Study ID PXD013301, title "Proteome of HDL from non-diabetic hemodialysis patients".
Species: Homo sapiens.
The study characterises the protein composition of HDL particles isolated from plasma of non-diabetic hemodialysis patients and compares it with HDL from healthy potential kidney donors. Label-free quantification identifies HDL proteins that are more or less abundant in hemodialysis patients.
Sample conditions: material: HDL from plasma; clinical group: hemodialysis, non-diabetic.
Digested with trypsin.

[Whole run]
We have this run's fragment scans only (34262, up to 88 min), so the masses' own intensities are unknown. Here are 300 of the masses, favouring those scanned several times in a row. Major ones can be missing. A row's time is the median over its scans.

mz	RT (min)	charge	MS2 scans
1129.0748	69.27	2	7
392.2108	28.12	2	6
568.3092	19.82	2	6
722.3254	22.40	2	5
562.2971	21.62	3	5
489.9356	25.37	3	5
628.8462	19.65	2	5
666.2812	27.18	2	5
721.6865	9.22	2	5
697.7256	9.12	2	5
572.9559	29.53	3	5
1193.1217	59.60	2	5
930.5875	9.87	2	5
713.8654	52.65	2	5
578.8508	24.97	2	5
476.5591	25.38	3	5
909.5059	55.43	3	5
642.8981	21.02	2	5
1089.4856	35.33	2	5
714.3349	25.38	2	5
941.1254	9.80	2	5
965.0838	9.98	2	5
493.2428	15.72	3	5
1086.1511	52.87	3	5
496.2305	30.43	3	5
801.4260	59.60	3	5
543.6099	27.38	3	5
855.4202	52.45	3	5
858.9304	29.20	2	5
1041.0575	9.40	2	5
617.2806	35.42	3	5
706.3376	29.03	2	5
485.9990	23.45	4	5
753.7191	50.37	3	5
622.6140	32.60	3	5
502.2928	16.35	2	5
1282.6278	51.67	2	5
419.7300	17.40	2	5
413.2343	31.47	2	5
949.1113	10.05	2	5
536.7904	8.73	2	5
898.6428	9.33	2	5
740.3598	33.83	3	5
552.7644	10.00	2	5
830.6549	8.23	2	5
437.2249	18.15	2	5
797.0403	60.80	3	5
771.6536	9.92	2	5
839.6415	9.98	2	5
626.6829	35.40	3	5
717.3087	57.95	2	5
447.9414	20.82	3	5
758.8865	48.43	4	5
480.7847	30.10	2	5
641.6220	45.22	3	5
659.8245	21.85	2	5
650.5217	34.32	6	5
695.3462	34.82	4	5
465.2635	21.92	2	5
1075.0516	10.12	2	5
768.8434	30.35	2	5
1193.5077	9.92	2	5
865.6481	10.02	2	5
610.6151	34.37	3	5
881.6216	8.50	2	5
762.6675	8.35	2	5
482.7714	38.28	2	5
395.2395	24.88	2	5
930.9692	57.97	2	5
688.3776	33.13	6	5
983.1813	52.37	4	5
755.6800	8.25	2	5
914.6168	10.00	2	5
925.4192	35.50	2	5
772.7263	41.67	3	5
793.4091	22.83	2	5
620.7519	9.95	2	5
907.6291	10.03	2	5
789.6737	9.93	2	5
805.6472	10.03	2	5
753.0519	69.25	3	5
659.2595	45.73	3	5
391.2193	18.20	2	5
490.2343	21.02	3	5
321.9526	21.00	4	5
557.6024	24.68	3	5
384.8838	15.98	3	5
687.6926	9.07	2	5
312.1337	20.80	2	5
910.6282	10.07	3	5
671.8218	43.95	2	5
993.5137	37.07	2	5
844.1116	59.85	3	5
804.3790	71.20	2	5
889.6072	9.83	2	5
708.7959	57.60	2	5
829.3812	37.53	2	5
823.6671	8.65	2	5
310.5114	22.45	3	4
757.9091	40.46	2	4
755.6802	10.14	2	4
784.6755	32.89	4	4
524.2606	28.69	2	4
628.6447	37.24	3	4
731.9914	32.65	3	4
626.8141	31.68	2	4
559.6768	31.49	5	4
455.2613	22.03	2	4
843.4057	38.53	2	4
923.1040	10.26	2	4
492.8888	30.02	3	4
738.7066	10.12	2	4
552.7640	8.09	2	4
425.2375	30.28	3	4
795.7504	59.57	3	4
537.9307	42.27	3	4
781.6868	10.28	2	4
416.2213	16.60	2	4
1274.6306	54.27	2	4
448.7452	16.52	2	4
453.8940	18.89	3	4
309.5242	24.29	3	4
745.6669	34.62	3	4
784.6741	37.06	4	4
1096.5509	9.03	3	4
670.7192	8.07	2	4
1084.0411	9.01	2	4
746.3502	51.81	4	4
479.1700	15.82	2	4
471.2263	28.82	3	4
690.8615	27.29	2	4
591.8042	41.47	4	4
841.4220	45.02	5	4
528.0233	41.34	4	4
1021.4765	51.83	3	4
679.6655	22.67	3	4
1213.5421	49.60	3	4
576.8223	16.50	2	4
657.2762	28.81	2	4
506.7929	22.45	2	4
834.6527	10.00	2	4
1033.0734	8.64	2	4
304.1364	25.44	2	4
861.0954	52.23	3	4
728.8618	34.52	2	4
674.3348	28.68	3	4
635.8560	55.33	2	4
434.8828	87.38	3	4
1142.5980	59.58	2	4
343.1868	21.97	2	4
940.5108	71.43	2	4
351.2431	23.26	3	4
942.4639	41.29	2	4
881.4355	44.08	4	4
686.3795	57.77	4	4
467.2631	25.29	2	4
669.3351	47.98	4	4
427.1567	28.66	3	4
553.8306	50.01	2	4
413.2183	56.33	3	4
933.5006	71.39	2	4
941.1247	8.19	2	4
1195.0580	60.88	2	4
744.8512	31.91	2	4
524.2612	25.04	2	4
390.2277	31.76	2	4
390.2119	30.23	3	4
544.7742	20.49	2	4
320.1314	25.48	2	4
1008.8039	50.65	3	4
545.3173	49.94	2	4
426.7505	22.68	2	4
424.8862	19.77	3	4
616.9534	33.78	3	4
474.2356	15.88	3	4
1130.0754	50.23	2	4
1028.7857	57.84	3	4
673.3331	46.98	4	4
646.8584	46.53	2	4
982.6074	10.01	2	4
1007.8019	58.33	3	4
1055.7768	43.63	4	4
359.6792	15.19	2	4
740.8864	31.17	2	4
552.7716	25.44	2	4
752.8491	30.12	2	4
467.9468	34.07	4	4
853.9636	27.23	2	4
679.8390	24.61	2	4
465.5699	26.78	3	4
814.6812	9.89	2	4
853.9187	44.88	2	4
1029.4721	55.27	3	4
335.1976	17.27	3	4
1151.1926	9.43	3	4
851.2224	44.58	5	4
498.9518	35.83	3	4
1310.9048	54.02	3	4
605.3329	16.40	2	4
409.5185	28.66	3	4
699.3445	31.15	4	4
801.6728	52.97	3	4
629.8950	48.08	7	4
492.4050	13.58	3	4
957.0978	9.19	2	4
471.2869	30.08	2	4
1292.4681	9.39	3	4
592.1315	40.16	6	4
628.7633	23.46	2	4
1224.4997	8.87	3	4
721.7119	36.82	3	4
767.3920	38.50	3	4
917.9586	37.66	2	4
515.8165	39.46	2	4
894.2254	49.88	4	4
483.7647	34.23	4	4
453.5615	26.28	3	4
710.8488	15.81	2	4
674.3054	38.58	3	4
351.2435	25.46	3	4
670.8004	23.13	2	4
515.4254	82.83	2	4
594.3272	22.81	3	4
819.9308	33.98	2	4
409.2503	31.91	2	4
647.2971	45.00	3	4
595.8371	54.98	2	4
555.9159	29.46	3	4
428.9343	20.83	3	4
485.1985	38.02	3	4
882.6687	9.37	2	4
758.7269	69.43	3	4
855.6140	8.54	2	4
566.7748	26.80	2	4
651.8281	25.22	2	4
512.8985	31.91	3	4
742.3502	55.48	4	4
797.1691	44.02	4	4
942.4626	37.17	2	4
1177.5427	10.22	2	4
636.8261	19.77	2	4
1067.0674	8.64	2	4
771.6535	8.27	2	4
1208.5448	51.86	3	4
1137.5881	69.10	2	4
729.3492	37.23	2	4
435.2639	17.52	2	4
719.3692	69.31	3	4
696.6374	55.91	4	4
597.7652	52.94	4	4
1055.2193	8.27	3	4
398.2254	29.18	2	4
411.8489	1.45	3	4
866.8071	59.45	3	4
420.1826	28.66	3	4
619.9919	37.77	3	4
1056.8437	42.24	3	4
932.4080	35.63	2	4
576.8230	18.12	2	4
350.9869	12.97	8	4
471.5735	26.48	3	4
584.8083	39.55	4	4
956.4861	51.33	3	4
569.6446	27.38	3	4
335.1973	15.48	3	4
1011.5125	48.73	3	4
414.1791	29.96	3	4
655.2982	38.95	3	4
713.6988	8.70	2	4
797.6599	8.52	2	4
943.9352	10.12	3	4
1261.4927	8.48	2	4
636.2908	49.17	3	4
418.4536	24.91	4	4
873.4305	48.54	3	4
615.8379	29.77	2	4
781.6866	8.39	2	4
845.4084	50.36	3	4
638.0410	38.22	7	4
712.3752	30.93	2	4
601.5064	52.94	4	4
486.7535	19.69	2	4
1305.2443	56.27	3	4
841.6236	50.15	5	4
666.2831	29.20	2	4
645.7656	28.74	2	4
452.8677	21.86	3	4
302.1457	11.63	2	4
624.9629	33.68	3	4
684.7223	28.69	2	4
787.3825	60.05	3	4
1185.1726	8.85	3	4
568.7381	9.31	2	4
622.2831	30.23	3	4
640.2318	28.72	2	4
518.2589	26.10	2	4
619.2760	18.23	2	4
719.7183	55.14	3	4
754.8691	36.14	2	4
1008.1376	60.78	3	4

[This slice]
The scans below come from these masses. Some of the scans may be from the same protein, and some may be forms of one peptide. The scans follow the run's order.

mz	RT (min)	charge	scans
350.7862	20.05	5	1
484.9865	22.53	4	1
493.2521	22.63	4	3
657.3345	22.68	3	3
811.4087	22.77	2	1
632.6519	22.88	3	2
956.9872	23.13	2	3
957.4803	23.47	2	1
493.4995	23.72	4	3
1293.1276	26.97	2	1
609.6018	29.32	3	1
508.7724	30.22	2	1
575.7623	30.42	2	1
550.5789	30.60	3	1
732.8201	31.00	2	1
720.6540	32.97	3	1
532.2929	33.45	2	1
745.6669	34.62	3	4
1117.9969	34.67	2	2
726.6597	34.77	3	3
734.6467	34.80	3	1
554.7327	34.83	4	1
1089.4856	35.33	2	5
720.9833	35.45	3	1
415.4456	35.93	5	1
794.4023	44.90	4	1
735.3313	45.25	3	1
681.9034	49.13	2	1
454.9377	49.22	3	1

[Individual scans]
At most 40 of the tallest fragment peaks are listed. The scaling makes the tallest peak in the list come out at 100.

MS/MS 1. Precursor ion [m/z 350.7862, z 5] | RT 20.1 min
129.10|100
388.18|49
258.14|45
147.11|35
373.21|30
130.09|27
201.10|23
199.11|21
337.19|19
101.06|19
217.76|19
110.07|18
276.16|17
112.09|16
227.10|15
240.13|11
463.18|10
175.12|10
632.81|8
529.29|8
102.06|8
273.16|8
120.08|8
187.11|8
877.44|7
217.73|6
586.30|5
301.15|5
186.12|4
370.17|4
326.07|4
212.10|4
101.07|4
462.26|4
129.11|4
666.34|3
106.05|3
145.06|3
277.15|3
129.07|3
Leading candidate: SGKDPNHFRPAGLPEK [90%]
Source protein: Serum amyloid A-1 protein (SAA1, P0DJI8)
Matched peaks:
  147.11 y1
  276.16 y2
  373.21 y3
  187.11 y3²⁺
  145.06 b2
  273.16 b3
  388.18 b4
  632.81 b12²⁺
  129.10 y1-H2O
  130.09 y1-NH3
  258.14 y2-H2O
  370.17 b4-H2O
  101.07 int(AG-CO)
  129.07 int(AG)
  186.12 int(GK)
  199.11 int(PE-CO)
  212.10 int(PN)
  227.10 int(PE)
  301.15 int(GKD)
  102.06 Imm-E
  110.07 Imm-H
  112.09 Imm-R-NH3
  120.08 Imm-F
  129.11 Imm-R

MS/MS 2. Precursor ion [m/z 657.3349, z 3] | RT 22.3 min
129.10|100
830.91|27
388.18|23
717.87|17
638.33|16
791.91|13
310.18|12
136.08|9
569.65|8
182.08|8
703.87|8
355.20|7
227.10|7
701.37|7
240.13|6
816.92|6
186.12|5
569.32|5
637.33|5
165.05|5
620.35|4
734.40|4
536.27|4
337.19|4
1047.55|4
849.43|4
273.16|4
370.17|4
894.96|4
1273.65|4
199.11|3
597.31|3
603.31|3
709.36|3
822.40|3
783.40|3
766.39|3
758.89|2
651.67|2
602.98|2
Leading candidate: SGKDPNH(+57.02)FRPAGLPEKY [35%]
Source protein: Serum amyloid A-1 protein (SAA1, P0DJI8), if the peptide is right
Matched peaks:
  182.08 y1
  310.18 y2
  536.27 y4
  791.91 y13²⁺
  849.43 y14²⁺
  273.16 b3
  388.18 b4
  717.87 b13²⁺
  766.39 b14²⁺
  830.91 b15²⁺
  894.96 b16²⁺
  783.40 y13-NH3²⁺
  370.17 b4-H2O
  709.36 b13-NH3²⁺
  822.40 b15-NH3²⁺
  337.19 int(PEK-H2O)
  355.20 int(PEK)
  136.08 Imm-Y

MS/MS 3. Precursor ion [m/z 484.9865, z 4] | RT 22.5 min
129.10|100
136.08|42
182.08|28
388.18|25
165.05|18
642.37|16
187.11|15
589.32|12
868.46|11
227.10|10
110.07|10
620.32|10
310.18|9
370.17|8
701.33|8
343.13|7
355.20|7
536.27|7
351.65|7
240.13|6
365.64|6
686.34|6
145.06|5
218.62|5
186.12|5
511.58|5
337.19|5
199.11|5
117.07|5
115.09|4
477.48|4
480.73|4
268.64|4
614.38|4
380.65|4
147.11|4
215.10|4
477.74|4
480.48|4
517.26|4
Leading candidate: no reliable match

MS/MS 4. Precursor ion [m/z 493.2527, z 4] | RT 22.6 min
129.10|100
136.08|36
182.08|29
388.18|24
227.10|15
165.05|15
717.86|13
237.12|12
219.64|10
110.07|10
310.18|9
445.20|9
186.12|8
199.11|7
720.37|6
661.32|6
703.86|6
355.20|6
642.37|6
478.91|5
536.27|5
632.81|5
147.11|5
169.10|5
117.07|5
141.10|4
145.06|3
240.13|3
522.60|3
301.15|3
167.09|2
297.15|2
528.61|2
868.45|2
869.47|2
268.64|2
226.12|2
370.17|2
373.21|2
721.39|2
Leading candidate: SGKDPNH(+57.02)FRPAGLPEKY [25%]; or (+57.02)-SGKDPNHFRPAGLPEKY [5%]; or SGK(+57.02)DPNHFRPAGLPEKY [5%]
These differ only in where the modification sits.
Source protein: Serum amyloid A-1 protein (SAA1, P0DJI8), if the peptide is right
Matched peaks for the leading candidate:
  182.08 y1
  310.18 y2
  536.27 y4
  268.64 y4²⁺
  145.06 b2
  388.18 b4
  632.81 b11²⁺
  661.32 b12²⁺
  717.86 b13²⁺
  478.91 b13³⁺
  370.17 b4-H2O
  117.07 a2
  226.12 int(PAG)
  301.15 int(GKD)
  355.20 int(PEK)
  110.07 Imm-H
  136.08 Imm-Y

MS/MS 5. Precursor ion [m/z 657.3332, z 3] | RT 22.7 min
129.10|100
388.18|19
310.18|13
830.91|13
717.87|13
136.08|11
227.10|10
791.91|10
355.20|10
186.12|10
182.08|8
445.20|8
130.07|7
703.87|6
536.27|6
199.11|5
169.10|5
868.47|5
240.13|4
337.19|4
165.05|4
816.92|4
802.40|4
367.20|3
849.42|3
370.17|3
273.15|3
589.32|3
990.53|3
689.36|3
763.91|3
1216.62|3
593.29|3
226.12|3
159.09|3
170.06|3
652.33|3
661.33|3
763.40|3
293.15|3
Leading candidate: SGKDPNH(+57.02)FRPAGLPEKY [35%]
Source protein: Serum amyloid A-1 protein (SAA1, P0DJI8), if the peptide is right
Matched peaks:
  182.08 y1
  310.18 y2
  536.27 y4
  589.32 y10²⁺
  791.91 y13²⁺
  849.42 y14²⁺
  273.15 b3
  388.18 b4
  661.33 b12²⁺
  717.87 b13²⁺
  830.91 b15²⁺
  293.15 y2-NH3
  689.36 y6-NH3
  370.17 b4-H2O
  226.12 int(PAG)
  337.19 int(PEK-H2O)
  355.20 int(PEK)
  136.08 Imm-Y

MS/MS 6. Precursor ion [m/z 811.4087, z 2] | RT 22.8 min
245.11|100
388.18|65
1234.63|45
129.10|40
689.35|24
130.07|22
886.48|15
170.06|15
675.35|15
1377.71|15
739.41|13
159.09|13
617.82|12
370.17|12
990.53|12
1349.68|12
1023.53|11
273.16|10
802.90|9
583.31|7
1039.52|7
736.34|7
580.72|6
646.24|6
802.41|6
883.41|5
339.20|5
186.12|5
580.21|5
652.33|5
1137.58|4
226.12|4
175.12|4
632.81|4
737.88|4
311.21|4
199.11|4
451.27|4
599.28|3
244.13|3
Compared with scan 1, this peptide measures about 128.09 Da lighter. The peaks in common include scan 1's b3, b4 and b12²⁺. Shifted by that mass: scan 1's y3 to 245.11 (y2 here).
Leading candidate: SGKDPNHFRPAGLPE [99%]
Source protein: Serum amyloid A-1 protein (SAA1, P0DJI8)
Matched peaks:
  245.11 y2
  583.31 y6
  739.41 y7
  886.48 y8
  1023.53 y9
  1137.58 y10
  1234.63 y11
  617.82 y11²⁺
  273.16 b3
  388.18 b4
  599.28 b6
  736.34 b7
  883.41 b8
  1039.52 b9
  632.81 b12²⁺
  1377.71 b13
  689.35 b13²⁺
  737.88 b14²⁺
  370.17 b4-H2O
  802.41 parent-H2O²⁺
  802.90 parent-NH3²⁺
  186.12 int(GK)
  226.12 int(PAG)
  244.13 int(KD)
  339.20 int(PAGL)
  652.33 int(PNHFR)

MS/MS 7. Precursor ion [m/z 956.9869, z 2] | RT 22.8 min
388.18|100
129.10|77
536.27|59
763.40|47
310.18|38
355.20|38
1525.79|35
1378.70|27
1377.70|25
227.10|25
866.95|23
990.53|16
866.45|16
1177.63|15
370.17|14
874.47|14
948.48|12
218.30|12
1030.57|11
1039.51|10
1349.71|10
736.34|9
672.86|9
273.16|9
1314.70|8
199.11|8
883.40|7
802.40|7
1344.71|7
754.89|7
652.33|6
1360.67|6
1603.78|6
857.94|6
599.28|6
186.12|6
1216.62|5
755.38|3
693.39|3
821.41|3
Relative to scan 1, this peptide measures about 163.06 Da heavier. Recurring here: that scan's b3 and b4. Shifted by that mass: that scan's y1 to 310.18 (y2 here), y3 to 536.27 (y4 here).
Leading candidate: SGKDPNHFRPAGLPEKY [99%]
Source protein: Serum amyloid A-1 protein (SAA1, P0DJI8)
Matched peaks:
  310.18 y2
  536.27 y4
  874.47 y8
  1030.57 y9
  1177.63 y10
  1314.70 y11
  1525.79 y13
  763.40 y13²⁺
  273.16 b3
  388.18 b4
  599.28 b6
  736.34 b7
  883.40 b8
  1039.51 b9
  1377.70 b13
  802.40 b15²⁺
  866.45 b16²⁺
  754.89 y13-NH3²⁺
  370.17 b4-H2O
  1360.67 b13-NH3
  857.94 b16-NH3²⁺
  1349.71 a13
  948.48 parent-NH3²⁺
  186.12 int(GK)
  199.11 int(PE-CO)
  227.10 int(PE)
  355.20 int(PEK)
  652.33 int(PNHFR)
  1378.70 b13 isotope

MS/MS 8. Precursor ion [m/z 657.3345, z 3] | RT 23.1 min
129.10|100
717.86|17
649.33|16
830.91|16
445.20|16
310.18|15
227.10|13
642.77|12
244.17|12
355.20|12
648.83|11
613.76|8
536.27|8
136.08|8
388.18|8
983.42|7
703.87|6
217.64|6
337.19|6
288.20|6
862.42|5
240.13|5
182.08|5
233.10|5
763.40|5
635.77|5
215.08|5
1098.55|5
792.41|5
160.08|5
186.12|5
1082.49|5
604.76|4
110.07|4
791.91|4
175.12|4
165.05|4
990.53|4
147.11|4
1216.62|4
Leading candidate: (+57.02)-SGKDPNHFRPAGLPEKY [15%]; or SGKDPNH(+57.02)FRPAGLPEKY [5%]; or SGK(+57.02)DPNHFRPAGLPEKY [5%]
These differ only in where the modification sits.
Source protein: Serum amyloid A-1 protein (SAA1, P0DJI8), if the peptide is right
Matched peaks for the leading candidate:
  182.08 y1
  310.18 y2
  536.27 y4
  763.40 y13²⁺
  445.20 b4
  717.86 b13²⁺
  830.91 b15²⁺
  388.18 b7-H2O²⁺
  337.19 int(PEK-H2O)
  355.20 int(PEK)
  110.07 Imm-H
  136.08 Imm-Y

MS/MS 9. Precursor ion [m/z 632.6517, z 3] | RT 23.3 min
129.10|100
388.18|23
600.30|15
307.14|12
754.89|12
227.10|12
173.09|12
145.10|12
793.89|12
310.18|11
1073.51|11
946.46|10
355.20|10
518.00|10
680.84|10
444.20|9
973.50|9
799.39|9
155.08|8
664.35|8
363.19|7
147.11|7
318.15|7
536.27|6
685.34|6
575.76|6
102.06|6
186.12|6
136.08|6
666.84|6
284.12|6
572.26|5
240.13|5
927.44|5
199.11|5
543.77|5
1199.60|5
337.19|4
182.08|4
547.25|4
Leading candidate: SGKDPN(-17.03)HFRPAGLPEKY [35%]
Source protein: Serum amyloid A-1 protein (SAA1, P0DJI8), if the peptide is right
Matched peaks:
  182.08 y1
  310.18 y2
  536.27 y4
  754.89 y13²⁺
  388.18 b4
  680.84 b13²⁺
  793.89 b15²⁺
  102.06 Imm-E
  136.08 Imm-Y

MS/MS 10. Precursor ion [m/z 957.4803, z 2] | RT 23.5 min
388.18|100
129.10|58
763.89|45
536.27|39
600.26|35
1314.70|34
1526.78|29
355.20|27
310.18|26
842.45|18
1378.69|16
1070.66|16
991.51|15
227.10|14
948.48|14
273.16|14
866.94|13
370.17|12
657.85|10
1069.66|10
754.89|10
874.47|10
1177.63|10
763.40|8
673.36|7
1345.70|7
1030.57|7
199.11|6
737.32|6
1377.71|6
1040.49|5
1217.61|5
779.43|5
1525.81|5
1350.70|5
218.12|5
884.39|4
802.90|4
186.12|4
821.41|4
Compared with scan 7, the neutral mass is about 0.99 Da heavier. Recurring here: scan 7's b3, b4, y2, y4, y8, y9, y10 and y11. Moved by the same mass: that scan's b6 to 600.26, b7 to 737.32, b8 to 884.39, b9 to 1040.49, b13 to 1378.69.
Leading candidate: SGKDPN(+0.98)HFRPAGLPEKY [98%]
Source protein: Serum amyloid A-1 protein (SAA1, P0DJI8)
Matched peaks:
  310.18 y2
  536.27 y4
  874.47 y8
  1030.57 y9
  1177.63 y10
  1314.70 y11
  657.85 y11²⁺
  1526.78 y13
  763.89 y13²⁺
  821.41 y14²⁺
  273.16 b3
  388.18 b4
  600.26 b6
  737.32 b7
  884.39 b8
  1040.49 b9
  1378.69 b13
  802.90 b15²⁺
  866.94 b16²⁺
  754.89 y13-H2O²⁺
  370.17 b4-H2O
  1350.70 a13
  948.48 parent-H2O²⁺
  186.12 int(GK)
  199.11 int(PE-CO)
  227.10 int(PE)
  355.20 int(PEK)

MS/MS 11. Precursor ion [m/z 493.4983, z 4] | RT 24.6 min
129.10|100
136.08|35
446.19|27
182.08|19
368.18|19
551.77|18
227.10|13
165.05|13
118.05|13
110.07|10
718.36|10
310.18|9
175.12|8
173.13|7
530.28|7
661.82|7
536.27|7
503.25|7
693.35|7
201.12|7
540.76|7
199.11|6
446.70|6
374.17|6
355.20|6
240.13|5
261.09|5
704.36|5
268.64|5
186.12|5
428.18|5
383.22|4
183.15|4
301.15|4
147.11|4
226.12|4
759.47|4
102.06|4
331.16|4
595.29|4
Leading candidate: SGK(+58.01)DPNHFRPAGLPEKY [35%]
Source protein: Serum amyloid A-1 protein (SAA1, P0DJI8), if the peptide is right
Matched peaks:
  182.08 y1
  310.18 y2
  536.27 y4
  268.64 y4²⁺
  331.16 b3
  446.19 b4
  661.82 b12²⁺
  718.36 b13²⁺
  428.18 b4-H2O
  226.12 int(PAG)
  355.20 int(PEK)
  102.06 Imm-E
  110.07 Imm-H
  136.08 Imm-Y

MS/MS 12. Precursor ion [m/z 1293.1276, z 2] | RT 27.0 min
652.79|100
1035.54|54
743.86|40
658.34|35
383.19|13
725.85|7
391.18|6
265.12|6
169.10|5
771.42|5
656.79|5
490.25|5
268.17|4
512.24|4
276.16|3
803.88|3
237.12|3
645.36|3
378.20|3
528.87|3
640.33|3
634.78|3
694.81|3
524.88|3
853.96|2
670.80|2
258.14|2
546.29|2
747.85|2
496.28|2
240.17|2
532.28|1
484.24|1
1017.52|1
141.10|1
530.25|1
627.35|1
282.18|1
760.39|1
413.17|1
Leading candidate: no peptide assigned

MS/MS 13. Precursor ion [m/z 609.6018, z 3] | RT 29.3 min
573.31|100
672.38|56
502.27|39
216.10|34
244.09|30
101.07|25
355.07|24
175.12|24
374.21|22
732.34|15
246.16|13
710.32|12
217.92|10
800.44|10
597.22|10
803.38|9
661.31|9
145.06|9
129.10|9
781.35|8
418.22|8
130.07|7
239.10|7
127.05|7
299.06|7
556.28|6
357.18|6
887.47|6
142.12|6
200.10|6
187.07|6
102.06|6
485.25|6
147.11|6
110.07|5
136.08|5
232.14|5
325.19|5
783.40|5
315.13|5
Leading candidate: HGAEDSLADQAANEWGR [90%]
Source protein: Serum amyloid A-1 protein (SAA1, P0DJI8)
Matched peaks:
  175.12 y1
  232.14 y2
  418.22 y3
  661.31 y5
  732.34 y6
  803.38 y7
  597.22 b6
  710.32 b7
  781.35 b8
  101.07 Imm-Q
  102.06 Imm-E
  110.07 Imm-H

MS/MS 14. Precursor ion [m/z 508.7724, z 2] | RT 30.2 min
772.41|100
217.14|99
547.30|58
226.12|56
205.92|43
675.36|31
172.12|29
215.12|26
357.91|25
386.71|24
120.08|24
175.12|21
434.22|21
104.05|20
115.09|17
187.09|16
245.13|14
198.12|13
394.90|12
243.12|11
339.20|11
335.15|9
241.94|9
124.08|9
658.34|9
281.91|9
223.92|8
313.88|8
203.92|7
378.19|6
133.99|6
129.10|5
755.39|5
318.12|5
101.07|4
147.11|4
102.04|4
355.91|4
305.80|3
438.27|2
Leading candidate: MLPQLVC(+57.02)R [99%]
Source protein: Pulmonary surfactant-associated protein B (SFTPB, P07988)
Matched peaks:
  175.12 y1
  335.15 y2
  434.22 y3
  547.30 y4
  675.36 y5
  772.41 y6
  386.71 y6²⁺
  245.13 b2
  318.12 y2-NH3
  658.34 y5-NH3
  755.39 y6-NH3
  378.19 y6-NH3²⁺
  217.14 a2
  198.12 int(PQ-CO)
  226.12 int(PQ)
  339.20 int(LPQ)
  438.27 int(PQLV)
  101.07 Imm-Q
  104.05 Imm-M

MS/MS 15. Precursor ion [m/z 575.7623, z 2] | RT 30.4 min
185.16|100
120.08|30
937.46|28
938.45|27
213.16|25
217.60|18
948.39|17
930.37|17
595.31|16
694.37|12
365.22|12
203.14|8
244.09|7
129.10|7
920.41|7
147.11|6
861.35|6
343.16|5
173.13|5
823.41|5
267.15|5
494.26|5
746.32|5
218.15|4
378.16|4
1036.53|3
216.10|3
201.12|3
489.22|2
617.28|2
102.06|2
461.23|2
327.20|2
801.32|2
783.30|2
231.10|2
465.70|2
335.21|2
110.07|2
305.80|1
Leading candidate: FFGHGAEDSLA [99%]
Source protein: Serum amyloid A-1 protein (SAA1, P0DJI8)
Matched peaks:
  203.14 y2
  489.22 b4
  617.28 b6
  746.32 b7
  861.35 b8
  948.39 b9
  930.37 b9-H2O
  267.15 a2
  461.23 a4
  102.06 Imm-E
  110.07 Imm-H
  120.08 Imm-F

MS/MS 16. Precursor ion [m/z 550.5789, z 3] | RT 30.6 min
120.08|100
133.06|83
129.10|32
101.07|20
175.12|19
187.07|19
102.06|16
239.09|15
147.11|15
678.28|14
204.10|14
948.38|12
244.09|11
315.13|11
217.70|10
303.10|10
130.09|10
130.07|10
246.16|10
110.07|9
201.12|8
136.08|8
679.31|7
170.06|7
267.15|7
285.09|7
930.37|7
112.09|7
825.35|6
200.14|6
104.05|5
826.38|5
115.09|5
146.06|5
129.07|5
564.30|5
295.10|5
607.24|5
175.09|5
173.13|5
Leading candidate: FFGHGAEDSLADQAAN [80%]
Source protein: Serum amyloid A-1 protein (SAA1, P0DJI8), if the peptide is right
Matched peaks:
  133.06 y1
  204.10 y2
  678.28 y14²⁺
  948.38 b9
  187.07 y2-NH3
  930.37 b9-H2O
  267.15 a2
  129.07 int(GA)
  173.13 int(SL-CO)
  201.12 int(SL)
  244.09 int(DQ)
  315.13 int(ADQ)
  101.07 Imm-Q
  102.06 Imm-E
  110.07 Imm-H
  120.08 Imm-F

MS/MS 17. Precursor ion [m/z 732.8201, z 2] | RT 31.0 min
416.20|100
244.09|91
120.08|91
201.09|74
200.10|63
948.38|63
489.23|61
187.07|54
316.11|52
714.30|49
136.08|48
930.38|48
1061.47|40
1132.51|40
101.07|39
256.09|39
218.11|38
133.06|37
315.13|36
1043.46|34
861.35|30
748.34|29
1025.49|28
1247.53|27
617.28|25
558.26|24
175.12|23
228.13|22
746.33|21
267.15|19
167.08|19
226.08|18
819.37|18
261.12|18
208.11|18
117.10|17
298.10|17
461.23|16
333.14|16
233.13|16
Compared with scan 15, this peptide measures about 314.12 Da heavier. The peaks in common include scan 15's b6, b7, b8 and b9.
Leading candidate: FFGHGAEDSLADQA [99%]
Source protein: Serum amyloid A-1 protein (SAA1, P0DJI8)
Matched peaks:
  218.11 y2
  333.14 y3
  617.28 b6
  746.33 b7
  861.35 b8
  948.38 b9
  1061.47 b10
  1132.51 b11
  1247.53 b12
  200.10 y2-H2O
  201.09 y2-NH3
  315.13 y3-H2O
  316.11 y3-NH3
  930.38 b9-H2O
  1043.46 b10-H2O
  267.15 a2
  187.07 int(AD)
  244.09 int(DQ)
  101.07 Imm-Q
  120.08 Imm-F

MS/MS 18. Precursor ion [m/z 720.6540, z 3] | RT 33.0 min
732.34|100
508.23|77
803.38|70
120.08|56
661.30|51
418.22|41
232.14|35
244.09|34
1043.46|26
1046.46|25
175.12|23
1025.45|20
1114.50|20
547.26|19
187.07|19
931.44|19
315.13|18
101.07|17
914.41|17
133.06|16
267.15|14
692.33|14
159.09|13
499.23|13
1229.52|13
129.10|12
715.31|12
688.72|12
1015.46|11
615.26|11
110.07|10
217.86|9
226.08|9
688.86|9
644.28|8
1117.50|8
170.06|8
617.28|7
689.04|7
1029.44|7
Leading candidate: FFGHGAED(-18.01)SLADQAANEWGR [45%]; or FFGHGAE(-18.01)DSLADQAANEWGR [25%]; or FFGHGAEDS(-18.01)LADQAANEWGR [15%]
These differ only in where the modification sits.
Source protein: Serum amyloid A-1 protein (SAA1, P0DJI8)
Matched peaks for the leading candidate:
  175.12 y1
  232.14 y2
  418.22 y3
  547.26 y4
  661.30 y5
  732.34 y6
  803.38 y7
  931.44 y8
  1046.46 y9
  1117.50 y10
  617.28 b6
  1043.46 b10
  1114.50 b11
  1229.52 b12
  615.26 b12²⁺
  644.28 y5-NH3
  715.31 y6-NH3
  914.41 y8-NH3
  1029.44 y9-NH3
  1025.45 b10-H2O
  267.15 a2
  1015.46 a10
  187.07 int(AD)
  244.09 int(DQ)
  315.13 int(ADQ)
  101.07 Imm-Q
  110.07 Imm-H
  120.08 Imm-F
  159.09 Imm-W

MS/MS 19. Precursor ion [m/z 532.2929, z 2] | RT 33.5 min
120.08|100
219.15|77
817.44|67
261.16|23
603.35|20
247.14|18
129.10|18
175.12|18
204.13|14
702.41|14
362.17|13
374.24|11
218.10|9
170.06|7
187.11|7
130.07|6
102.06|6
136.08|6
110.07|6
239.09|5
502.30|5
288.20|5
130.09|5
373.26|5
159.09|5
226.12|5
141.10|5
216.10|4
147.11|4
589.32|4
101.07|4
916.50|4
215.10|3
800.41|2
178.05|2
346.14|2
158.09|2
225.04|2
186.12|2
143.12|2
Leading candidate: FVDVTEVVR [99%]
Source protein: Glutathione hydrolase 1 proenzyme (GGT1, P19440) (or a close relative)
Matched peaks:
  175.12 y1
  373.26 y3
  502.30 y4
  603.35 y5
  702.41 y6
  817.44 y7
  916.50 y8
  247.14 b2
  362.17 b3
  158.09 y1-NH3
  800.41 y7-NH3
  219.15 a2
  187.11 int(VD-CO)
  215.10 int(VD)
  102.06 Imm-E
  120.08 Imm-F

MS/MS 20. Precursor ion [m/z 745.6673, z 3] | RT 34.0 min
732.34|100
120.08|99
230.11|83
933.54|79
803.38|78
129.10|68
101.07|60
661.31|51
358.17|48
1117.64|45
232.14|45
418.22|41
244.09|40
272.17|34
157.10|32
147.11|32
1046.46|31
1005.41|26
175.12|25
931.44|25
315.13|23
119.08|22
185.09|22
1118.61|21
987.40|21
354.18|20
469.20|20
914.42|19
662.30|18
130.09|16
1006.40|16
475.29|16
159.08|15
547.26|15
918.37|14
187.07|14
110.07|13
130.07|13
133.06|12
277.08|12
Leading candidate: (+57.02)-FFGHGAEDSLADQAANEWGR [35%]; or FFGH(+57.02)GAEDSLADQAANEWGR [20%]; or FFGHGAE(+57.02)DSLADQAANEWGR [10%]; or FFGHGAED(+57.02)SLADQAANEWGR [5%]
These differ only in where the modification sits.
Source protein: Serum amyloid A-1 protein (SAA1, P0DJI8), if the peptide is right
Matched peaks for the leading candidate:
  175.12 y1
  232.14 y2
  418.22 y3
  547.26 y4
  661.31 y5
  732.34 y6
  803.38 y7
  931.44 y8
  1046.46 y9
  918.37 b8
  1005.41 b9
  914.42 y8-NH3
  987.40 b9-H2O
  159.08 int(AD-CO)
  187.07 int(AD)
  244.09 int(DQ)
  315.13 int(ADQ)
  101.07 Imm-Q
  110.07 Imm-H
  120.08 Imm-F

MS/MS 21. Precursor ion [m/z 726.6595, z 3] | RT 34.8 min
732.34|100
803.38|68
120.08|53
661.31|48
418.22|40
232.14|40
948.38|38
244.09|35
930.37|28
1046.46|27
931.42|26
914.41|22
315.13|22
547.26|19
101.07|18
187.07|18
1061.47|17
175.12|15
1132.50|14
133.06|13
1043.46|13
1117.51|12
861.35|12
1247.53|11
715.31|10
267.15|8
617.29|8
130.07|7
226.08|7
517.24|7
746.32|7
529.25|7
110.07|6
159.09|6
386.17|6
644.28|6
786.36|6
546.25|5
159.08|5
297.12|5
Relative to scan 13, the neutral mass is about 351.17 Da heavier. The peaks in common include that scan's y1, y2, y3, y5, y6 and y7. Moved by the same mass: scan 13's b6 to 948.38 (b9 here), b7 to 1061.47 (b10 here), b8 to 1132.50 (b11 here).
Leading candidate: FFGHGAEDSLADQAANEWGR [99%]
Source protein: Serum amyloid A-1 protein (SAA1, P0DJI8)
Matched peaks:
  175.12 y1
  232.14 y2
  418.22 y3
  547.26 y4
  661.31 y5
  732.34 y6
  803.38 y7
  1046.46 y9
  1117.51 y10
  546.25 b5
  617.29 b6
  746.32 b7
  861.35 b8
  948.38 b9
  1061.47 b10
  1132.50 b11
  1247.53 b12
  529.25 y4-H2O
  644.28 y5-NH3
  715.31 y6-NH3
  786.36 y7-NH3
  914.41 y8-NH3
  930.37 b9-H2O
  1043.46 b10-H2O
  267.15 a2
  159.08 int(AD-CO)
  187.07 int(AD)
  244.09 int(DQ)
  315.13 int(ADQ)
  386.17 int(ADQA)
  101.07 Imm-Q
  110.07 Imm-H
  120.08 Imm-F
  159.09 Imm-W

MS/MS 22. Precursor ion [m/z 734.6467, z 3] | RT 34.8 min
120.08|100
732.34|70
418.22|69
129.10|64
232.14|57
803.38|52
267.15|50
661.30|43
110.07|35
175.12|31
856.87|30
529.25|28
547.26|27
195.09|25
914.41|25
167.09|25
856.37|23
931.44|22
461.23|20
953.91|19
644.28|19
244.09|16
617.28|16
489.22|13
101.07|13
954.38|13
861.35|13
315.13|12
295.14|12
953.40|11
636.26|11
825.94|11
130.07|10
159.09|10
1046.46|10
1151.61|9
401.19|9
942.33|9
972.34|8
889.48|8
Compared with scan 21, the neutral mass is about 23.96 Da heavier. Recurring here: scan 21's y1, y2, y3, y4, y5, y6, y7 and y9. Shifted by that mass: scan 21's b9 to 972.34.
Leading candidate: FFGHGAEDSLADQAANEWGR with an aluminium ion in place of three protons (+23.958 Da); the site is not settled [90%]
Source protein: Serum amyloid A-1 protein (SAA1, P0DJI8)
Matched peaks:
  175.12 y1
  232.14 y2
  418.22 y3
  547.26 y4
  661.30 y5
  732.34 y6
  803.38 y7
  931.44 y8
  1046.46 y9
  295.14 b2
  489.22 b4
  972.34 b9
  401.19 y3-NH3
  529.25 y4-H2O
  644.28 y5-NH3
  914.41 y8-NH3
  267.15 a2
  461.23 a4
  167.09 int(GH-CO)
  195.09 int(GH)
  244.09 int(DQ)
  315.13 int(ADQ)
  101.07 Imm-Q
  110.07 Imm-H
  120.08 Imm-F
  159.09 Imm-W

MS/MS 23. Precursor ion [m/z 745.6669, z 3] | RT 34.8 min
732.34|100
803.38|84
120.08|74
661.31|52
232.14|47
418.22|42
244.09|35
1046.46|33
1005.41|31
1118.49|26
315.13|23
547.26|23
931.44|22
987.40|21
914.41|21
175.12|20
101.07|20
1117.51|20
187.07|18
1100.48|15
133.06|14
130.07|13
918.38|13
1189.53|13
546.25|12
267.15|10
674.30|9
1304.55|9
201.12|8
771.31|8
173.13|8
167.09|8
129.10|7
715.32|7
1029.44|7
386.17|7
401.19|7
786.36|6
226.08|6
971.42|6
Leading candidate: (+57.02)-FFGHGAEDSLADQAANEWGR [35%]; or FFGH(+57.02)GAEDSLADQAANEWGR [30%]
These differ only in where the modification sits.
Source protein: Serum amyloid A-1 protein (SAA1, P0DJI8), if the peptide is right
Matched peaks for the leading candidate:
  175.12 y1
  232.14 y2
  418.22 y3
  547.26 y4
  661.31 y5
  732.34 y6
  803.38 y7
  931.44 y8
  1046.46 y9
  1117.51 y10
  546.25 b4
  674.30 b6
  918.38 b8
  1005.41 b9
  1118.49 b10
  1189.53 b11
  1304.55 b12
  401.19 y3-NH3
  715.32 y6-NH3
  786.36 y7-NH3
  914.41 y8-NH3
  1029.44 y9-NH3
  987.40 b9-H2O
  1100.48 b10-H2O
  173.13 int(SL-CO)
  187.07 int(AD)
  201.12 int(SL)
  244.09 int(DQ)
  315.13 int(ADQ)
  386.17 int(ADQA)
  101.07 Imm-Q
  120.08 Imm-F

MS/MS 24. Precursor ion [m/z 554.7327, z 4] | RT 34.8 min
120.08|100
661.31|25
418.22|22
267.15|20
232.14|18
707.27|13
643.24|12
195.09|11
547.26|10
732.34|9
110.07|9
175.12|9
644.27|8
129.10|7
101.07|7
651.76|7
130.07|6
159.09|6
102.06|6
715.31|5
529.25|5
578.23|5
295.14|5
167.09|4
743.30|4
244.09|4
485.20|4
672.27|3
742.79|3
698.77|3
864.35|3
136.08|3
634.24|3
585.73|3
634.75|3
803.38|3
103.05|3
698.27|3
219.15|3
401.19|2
Compared with scan 21, the neutral mass is about 37.95 Da heavier. Recurring here: that scan's y1, y2, y3, y4, y5, y6 and y7.
Leading candidate: FFGHGAEDSLADQAANEWGR, carrying a calcium ion in place of two protons (+37.947 Da) at an undetermined site [90%]
Source protein: Serum amyloid A-1 protein (SAA1, P0DJI8)
Matched peaks:
  175.12 y1
  232.14 y2
  418.22 y3
  547.26 y4
  661.31 y5
  732.34 y6
  803.38 y7
  578.23 y10²⁺
  864.35 y16²⁺
  295.14 b2
  643.24 b12²⁺
  707.27 b13²⁺
  742.79 b14²⁺
  401.19 y3-NH3
  529.25 y4-H2O
  644.27 y5-NH3
  715.31 y6-NH3
  634.24 b12-H2O²⁺
  698.27 b13-H2O²⁺
  267.15 a2
  167.09 int(GH-CO)
  195.09 int(GH)
  244.09 int(NE)
  101.07 Imm-Q
  102.06 Imm-E
  110.07 Imm-H
  120.08 Imm-F
  159.09 Imm-W
  698.77 b13-H2O²⁺ isotope
  743.30 b14²⁺ isotope

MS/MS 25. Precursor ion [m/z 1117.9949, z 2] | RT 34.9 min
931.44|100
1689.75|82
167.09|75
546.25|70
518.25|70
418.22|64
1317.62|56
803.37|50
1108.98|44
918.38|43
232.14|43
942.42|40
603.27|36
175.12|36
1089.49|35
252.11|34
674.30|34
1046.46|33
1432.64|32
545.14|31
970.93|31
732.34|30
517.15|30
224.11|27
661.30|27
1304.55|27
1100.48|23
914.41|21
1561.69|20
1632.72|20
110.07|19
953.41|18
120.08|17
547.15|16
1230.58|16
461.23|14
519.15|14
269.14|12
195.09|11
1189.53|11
Against scan 21, the neutral mass is about 57.02 Da heavier. The peaks in common include that scan's y1, y2, y3, y5, y6 and y9. Moved by the same mass: that scan's b5 to 603.27, b6 to 674.30, b8 to 918.38, b11 to 1189.53, b12 to 1304.55.
Leading candidate: FFGH(+57.02)GAEDSLADQAANEWGR [55%]; or (+57.02)-FFGHGAEDSLADQAANEWGR [30%]
These differ only in where the modification sits.
Source protein: Serum amyloid A-1 protein (SAA1, P0DJI8)
Matched peaks for the leading candidate:
  175.12 y1
  232.14 y2
  418.22 y3
  661.30 y5
  732.34 y6
  931.44 y8
  1046.46 y9
  1230.58 y11
  1317.62 y12
  1561.69 y14
  1632.72 y15
  1689.75 y16
  942.42 y17²⁺
  970.93 y18²⁺
  546.25 b4
  603.27 b5
  674.30 b6
  918.38 b8
  1189.53 b11
  1304.55 b12
  914.41 y8-NH3
  1100.48 b10-H2O
  518.25 a4
  224.11 int(GH(+57.02)-CO)
  252.11 int(GH(+57.02))
  110.07 Imm-H
  120.08 Imm-F

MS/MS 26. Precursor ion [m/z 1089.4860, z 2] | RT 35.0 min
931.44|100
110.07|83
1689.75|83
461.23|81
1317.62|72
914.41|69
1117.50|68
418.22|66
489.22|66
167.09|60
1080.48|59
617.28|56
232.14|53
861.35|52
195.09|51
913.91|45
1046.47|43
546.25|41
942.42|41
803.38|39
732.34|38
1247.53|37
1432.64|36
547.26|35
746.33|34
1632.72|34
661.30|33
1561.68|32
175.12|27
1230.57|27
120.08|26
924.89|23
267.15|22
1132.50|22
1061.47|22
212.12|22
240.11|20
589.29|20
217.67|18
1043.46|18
Same neutral mass as scan 21, in a different charge state and at about the same time. Shared peaks include that scan's y2, y3, y4, y5, y6, y7, y9 and y10.
Leading candidate: FFGHGAEDSLADQAANEWGR [99%]
Source protein: Serum amyloid A-1 protein (SAA1, P0DJI8)
Matched peaks:
  175.12 y1
  232.14 y2
  418.22 y3
  547.26 y4
  661.30 y5
  732.34 y6
  803.38 y7
  931.44 y8
  1046.47 y9
  1117.50 y10
  1317.62 y12
  1432.64 y13
  1561.68 y14
  1632.72 y15
  1689.75 y16
  913.91 y17²⁺
  942.42 y18²⁺
  489.22 b4
  546.25 b5
  617.28 b6
  746.33 b7
  861.35 b8
  1061.47 b10
  1132.50 b11
  1247.53 b12
  914.41 y8-NH3
  1043.46 b10-H2O
  267.15 a2
  461.23 a4
  589.29 a6
  1080.48 parent-H2O²⁺
  167.09 int(GH-CO)
  195.09 int(GH)
  110.07 Imm-H
  120.08 Imm-F

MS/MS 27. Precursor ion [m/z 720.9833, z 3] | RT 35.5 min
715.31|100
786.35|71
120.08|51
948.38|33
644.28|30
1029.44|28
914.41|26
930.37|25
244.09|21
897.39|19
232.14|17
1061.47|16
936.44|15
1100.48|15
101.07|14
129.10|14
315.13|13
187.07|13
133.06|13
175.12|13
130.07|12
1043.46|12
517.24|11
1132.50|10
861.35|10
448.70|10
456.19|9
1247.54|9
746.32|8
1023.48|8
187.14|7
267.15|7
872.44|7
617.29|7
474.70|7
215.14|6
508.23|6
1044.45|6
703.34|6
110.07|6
Relative to scan 21, the neutral mass is about 17.03 Da lighter. Shared peaks include that scan's b7, b8, b9, b10, b11, b12, y1 and y2. Shifted by that mass: that scan's y5 to 644.28, y6 to 715.31, y7 to 786.35, y9 to 1029.44, y10 to 1100.48.
Leading candidate: FFGHGAEDSLADQAAN(-17.03)EWGR [70%]
Source protein: Serum amyloid A-1 protein (SAA1, P0DJI8), if the peptide is right
Matched peaks:
  175.12 y1
  232.14 y2
  644.28 y5
  715.31 y6
  786.35 y7
  914.41 y8
  1029.44 y9
  1100.48 y10
  617.29 b6
  746.32 b7
  861.35 b8
  948.38 b9
  474.70 b9²⁺
  1061.47 b10
  1132.50 b11
  1247.54 b12
  897.39 y8-NH3
  448.70 y8-H2O²⁺
  930.37 b9-H2O
  1043.46 b10-H2O
  267.15 a2
  187.07 int(AD)
  244.09 int(DQ)
  315.13 int(ADQ)
  101.07 Imm-Q
  110.07 Imm-H
  120.08 Imm-F

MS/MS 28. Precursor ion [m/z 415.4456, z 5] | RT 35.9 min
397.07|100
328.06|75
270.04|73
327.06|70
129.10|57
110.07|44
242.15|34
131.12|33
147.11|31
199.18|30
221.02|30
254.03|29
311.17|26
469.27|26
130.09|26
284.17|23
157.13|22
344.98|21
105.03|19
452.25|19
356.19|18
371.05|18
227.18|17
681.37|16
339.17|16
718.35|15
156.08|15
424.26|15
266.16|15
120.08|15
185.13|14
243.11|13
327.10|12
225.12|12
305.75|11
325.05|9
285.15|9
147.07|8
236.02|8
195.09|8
Leading candidate: ILANGLLQLGHGLKDFVHK [60%]
Source protein: Angiopoietin-related protein 3 (ANGPTL3, Q9Y5C1), if the peptide is right
Matched peaks:
  147.11 y1
  284.17 y2
  227.18 b2
  469.27 b5
  129.10 y1-H2O
  130.09 y1-NH3
  266.16 y2-H2O
  681.37 y12-NH3²⁺
  452.25 b5-NH3
  199.18 a2
  243.11 int(ANG)
  285.15 int(NGL)
  356.19 int(LANG)
  110.07 Imm-H
  120.08 Imm-F

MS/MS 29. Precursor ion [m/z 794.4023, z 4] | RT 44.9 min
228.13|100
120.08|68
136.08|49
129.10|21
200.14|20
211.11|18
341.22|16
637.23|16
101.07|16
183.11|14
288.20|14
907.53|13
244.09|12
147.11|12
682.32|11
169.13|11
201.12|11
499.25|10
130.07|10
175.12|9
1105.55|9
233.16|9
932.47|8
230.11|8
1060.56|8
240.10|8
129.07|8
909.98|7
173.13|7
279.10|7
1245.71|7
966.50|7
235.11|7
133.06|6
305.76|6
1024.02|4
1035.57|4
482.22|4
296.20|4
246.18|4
Leading candidate: LNIFDQSFYDLSLQTSEIKEEEKELR [90%]
Source protein: Angiopoietin-related protein 3 (ANGPTL3, Q9Y5C1)
Matched peaks:
  175.12 y1
  288.20 y2
  932.47 y7
  1060.56 y8
  909.98 y15²⁺
  966.50 y16²⁺
  1024.02 y17²⁺
  1105.55 y18²⁺
  228.13 b2
  341.22 b3
  211.11 b2-NH3
  200.14 a2
  173.13 int(LS-CO)
  183.11 int(LS-H2O)
  201.12 int(LS)
  230.11 int(QT)
  235.11 int(SF)
  279.10 int(YD)
  101.07 Imm-Q
  120.08 Imm-F
  136.08 Imm-Y

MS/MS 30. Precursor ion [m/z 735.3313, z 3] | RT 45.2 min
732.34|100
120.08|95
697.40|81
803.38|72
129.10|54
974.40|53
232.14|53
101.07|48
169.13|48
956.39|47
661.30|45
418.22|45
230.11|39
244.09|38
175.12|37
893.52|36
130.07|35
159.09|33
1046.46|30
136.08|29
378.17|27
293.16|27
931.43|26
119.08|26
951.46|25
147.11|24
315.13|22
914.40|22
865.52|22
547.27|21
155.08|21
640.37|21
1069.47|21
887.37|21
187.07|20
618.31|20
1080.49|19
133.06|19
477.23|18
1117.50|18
Relative to scan 26, the neutral mass is about 26.01 Da heavier. The peaks in common include scan 26's y3, y4, y5, y6, y7, y8, y9 and y10. Moved by the same mass: that scan's b8 to 887.37.
Leading candidate: (+26.02)-FFGHGAEDSLADQAANEWGR [70%]
Source protein: Serum amyloid A-1 protein (SAA1, P0DJI8), if the peptide is right
Matched peaks:
  175.12 y1
  232.14 y2
  418.22 y3
  547.27 y4
  661.30 y5
  732.34 y6
  803.38 y7
  931.43 y8
  1046.46 y9
  1117.50 y10
  887.37 b8
  974.40 b9
  914.40 y8-NH3
  956.39 b9-H2O
  1069.47 b10-H2O
  293.16 a2
  187.07 int(AD)
  244.09 int(DQ)
  315.13 int(ADQ)
  101.07 Imm-Q
  120.08 Imm-F
  159.09 Imm-W

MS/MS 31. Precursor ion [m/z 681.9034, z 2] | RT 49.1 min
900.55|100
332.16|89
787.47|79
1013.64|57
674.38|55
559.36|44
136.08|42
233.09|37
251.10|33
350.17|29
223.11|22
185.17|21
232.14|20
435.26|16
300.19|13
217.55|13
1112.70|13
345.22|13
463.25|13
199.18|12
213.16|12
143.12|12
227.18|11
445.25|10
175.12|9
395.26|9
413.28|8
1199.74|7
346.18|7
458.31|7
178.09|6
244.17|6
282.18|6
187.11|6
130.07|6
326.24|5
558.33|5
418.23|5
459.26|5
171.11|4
Leading candidate: YSVILLDTLLGR [99%]
Source protein: Pulmonary surfactant-associated protein B (SFTPB, P07988)
Matched peaks:
  175.12 y1
  232.14 y2
  345.22 y3
  458.31 y4
  559.36 y5
  674.38 y6
  787.47 y7
  900.55 y8
  1013.64 y9
  1112.70 y10
  1199.74 y11
  251.10 b2
  350.17 b3
  463.25 b4
  233.09 b2-H2O
  332.16 b3-H2O
  445.25 b4-H2O
  558.33 b5-H2O
  223.11 a2
  435.26 a4
  143.12 int(LG-CO)
  171.11 int(LG)
  185.17 int(VI-CO)
  187.11 int(SV)
  199.18 int(IL-CO)
  213.16 int(VI)
  227.18 int(IL)
  282.18 int(SVI-H2O)
  300.19 int(SVI)
  326.24 int(VIL)
  413.28 int(SVIL)
  136.08 Imm-Y

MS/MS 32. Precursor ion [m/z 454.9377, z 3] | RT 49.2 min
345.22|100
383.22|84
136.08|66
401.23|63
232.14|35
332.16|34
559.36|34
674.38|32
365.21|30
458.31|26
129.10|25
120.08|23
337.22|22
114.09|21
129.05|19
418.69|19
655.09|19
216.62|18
Same neutral mass as scan 31, in a different charge state and at about the same time. Recurring here: scan 31's y2, y3, y4, y5 and y6.
Leading candidate: YSVILLDTLLGR [90%]
Source protein: Pulmonary surfactant-associated protein B (SFTPB, P07988)
Matched peaks:
  232.14 y2
  345.22 y3
  458.31 y4
  559.36 y5
  674.38 y6
  332.16 b3-H2O
  136.08 Imm-Y

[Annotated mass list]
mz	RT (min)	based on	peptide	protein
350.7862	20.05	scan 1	SGKDPNHFRPAGLPEK	SAA1
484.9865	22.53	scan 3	unassigned	-
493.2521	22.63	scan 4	SGKDPNH(+57.02)FRPAGLPEKY (only a guess)	SAA1, if the peptide is right
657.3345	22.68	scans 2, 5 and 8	SGKDPNH(+57.02)FRPAGLPEKY (only a guess)	SAA1, if the peptide is right
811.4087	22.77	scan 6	SGKDPNHFRPAGLPE	SAA1
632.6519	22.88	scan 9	SGKDPN(-17.03)HFRPAGLPEKY (only a guess)	SAA1, if the peptide is right
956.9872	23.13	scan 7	SGKDPNHFRPAGLPEKY	SAA1
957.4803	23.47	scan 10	SGKDPN(+0.98)HFRPAGLPEKY	SAA1
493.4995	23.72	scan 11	SGK(+58.01)DPNHFRPAGLPEKY (only a guess)	SAA1, if the peptide is right
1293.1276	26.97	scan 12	unassigned	-
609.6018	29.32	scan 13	HGAEDSLADQAANEWGR	SAA1
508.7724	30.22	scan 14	MLPQLVC(+57.02)R	SFTPB
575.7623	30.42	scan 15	FFGHGAEDSLA	SAA1
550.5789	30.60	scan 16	FFGHGAEDSLADQAAN (uncertain)	SAA1, if the peptide is right
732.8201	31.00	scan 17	FFGHGAEDSLADQA	SAA1
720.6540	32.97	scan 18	FFGHGAED(-18.01)SLADQAANEWGR (site uncertain)	SAA1
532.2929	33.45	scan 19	FVDVTEVVR	GGT1 (or a close relative)
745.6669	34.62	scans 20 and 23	(+57.02)-FFGHGAEDSLADQAANEWGR (only a guess)	SAA1, if the peptide is right
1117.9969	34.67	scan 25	FFGH(+57.02)GAEDSLADQAANEWGR (site uncertain)	SAA1
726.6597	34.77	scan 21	FFGHGAEDSLADQAANEWGR	SAA1
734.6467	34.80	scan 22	FFGHGAEDSLADQAANEWGR + an aluminium ion in place of three protons (+23.958 Da) (site open)	SAA1
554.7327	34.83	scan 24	FFGHGAEDSLADQAANEWGR, carrying a calcium ion in place of two protons (+37.947 Da) at an undetermined site	SAA1
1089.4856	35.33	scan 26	FFGHGAEDSLADQAANEWGR	SAA1
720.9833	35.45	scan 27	FFGHGAEDSLADQAAN(-17.03)EWGR (uncertain)	SAA1, if the peptide is right
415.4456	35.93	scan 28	ILANGLLQLGHGLKDFVHK (uncertain)	ANGPTL3, if the peptide is right
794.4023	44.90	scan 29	LNIFDQSFYDLSLQTSEIKEEEKELR	ANGPTL3
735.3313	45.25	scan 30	(+26.02)-FFGHGAEDSLADQAANEWGR (uncertain)	SAA1, if the peptide is right
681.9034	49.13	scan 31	YSVILLDTLLGR	SFTPB
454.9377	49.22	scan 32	YSVILLDTLLGR	SFTPB

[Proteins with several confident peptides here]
- Scans 1, 6, 7, 10, 13, 15, 17, 18, 21, 22, 24, 25 and 26: 7 peptides of Serum amyloid A-1 protein (SAA1, P0DJI8). These scans cover residues 86-122 of its 122 residues. Scans 2, 4, 5, 8, 9, 11, 16, 20, 23, 27 and 30 may belong here too.
- Scans 14, 31 and 32: 2 peptides of Pulmonary surfactant-associated protein B (SFTPB, P07988). These scans cover residues 253-272 of its 381 residues.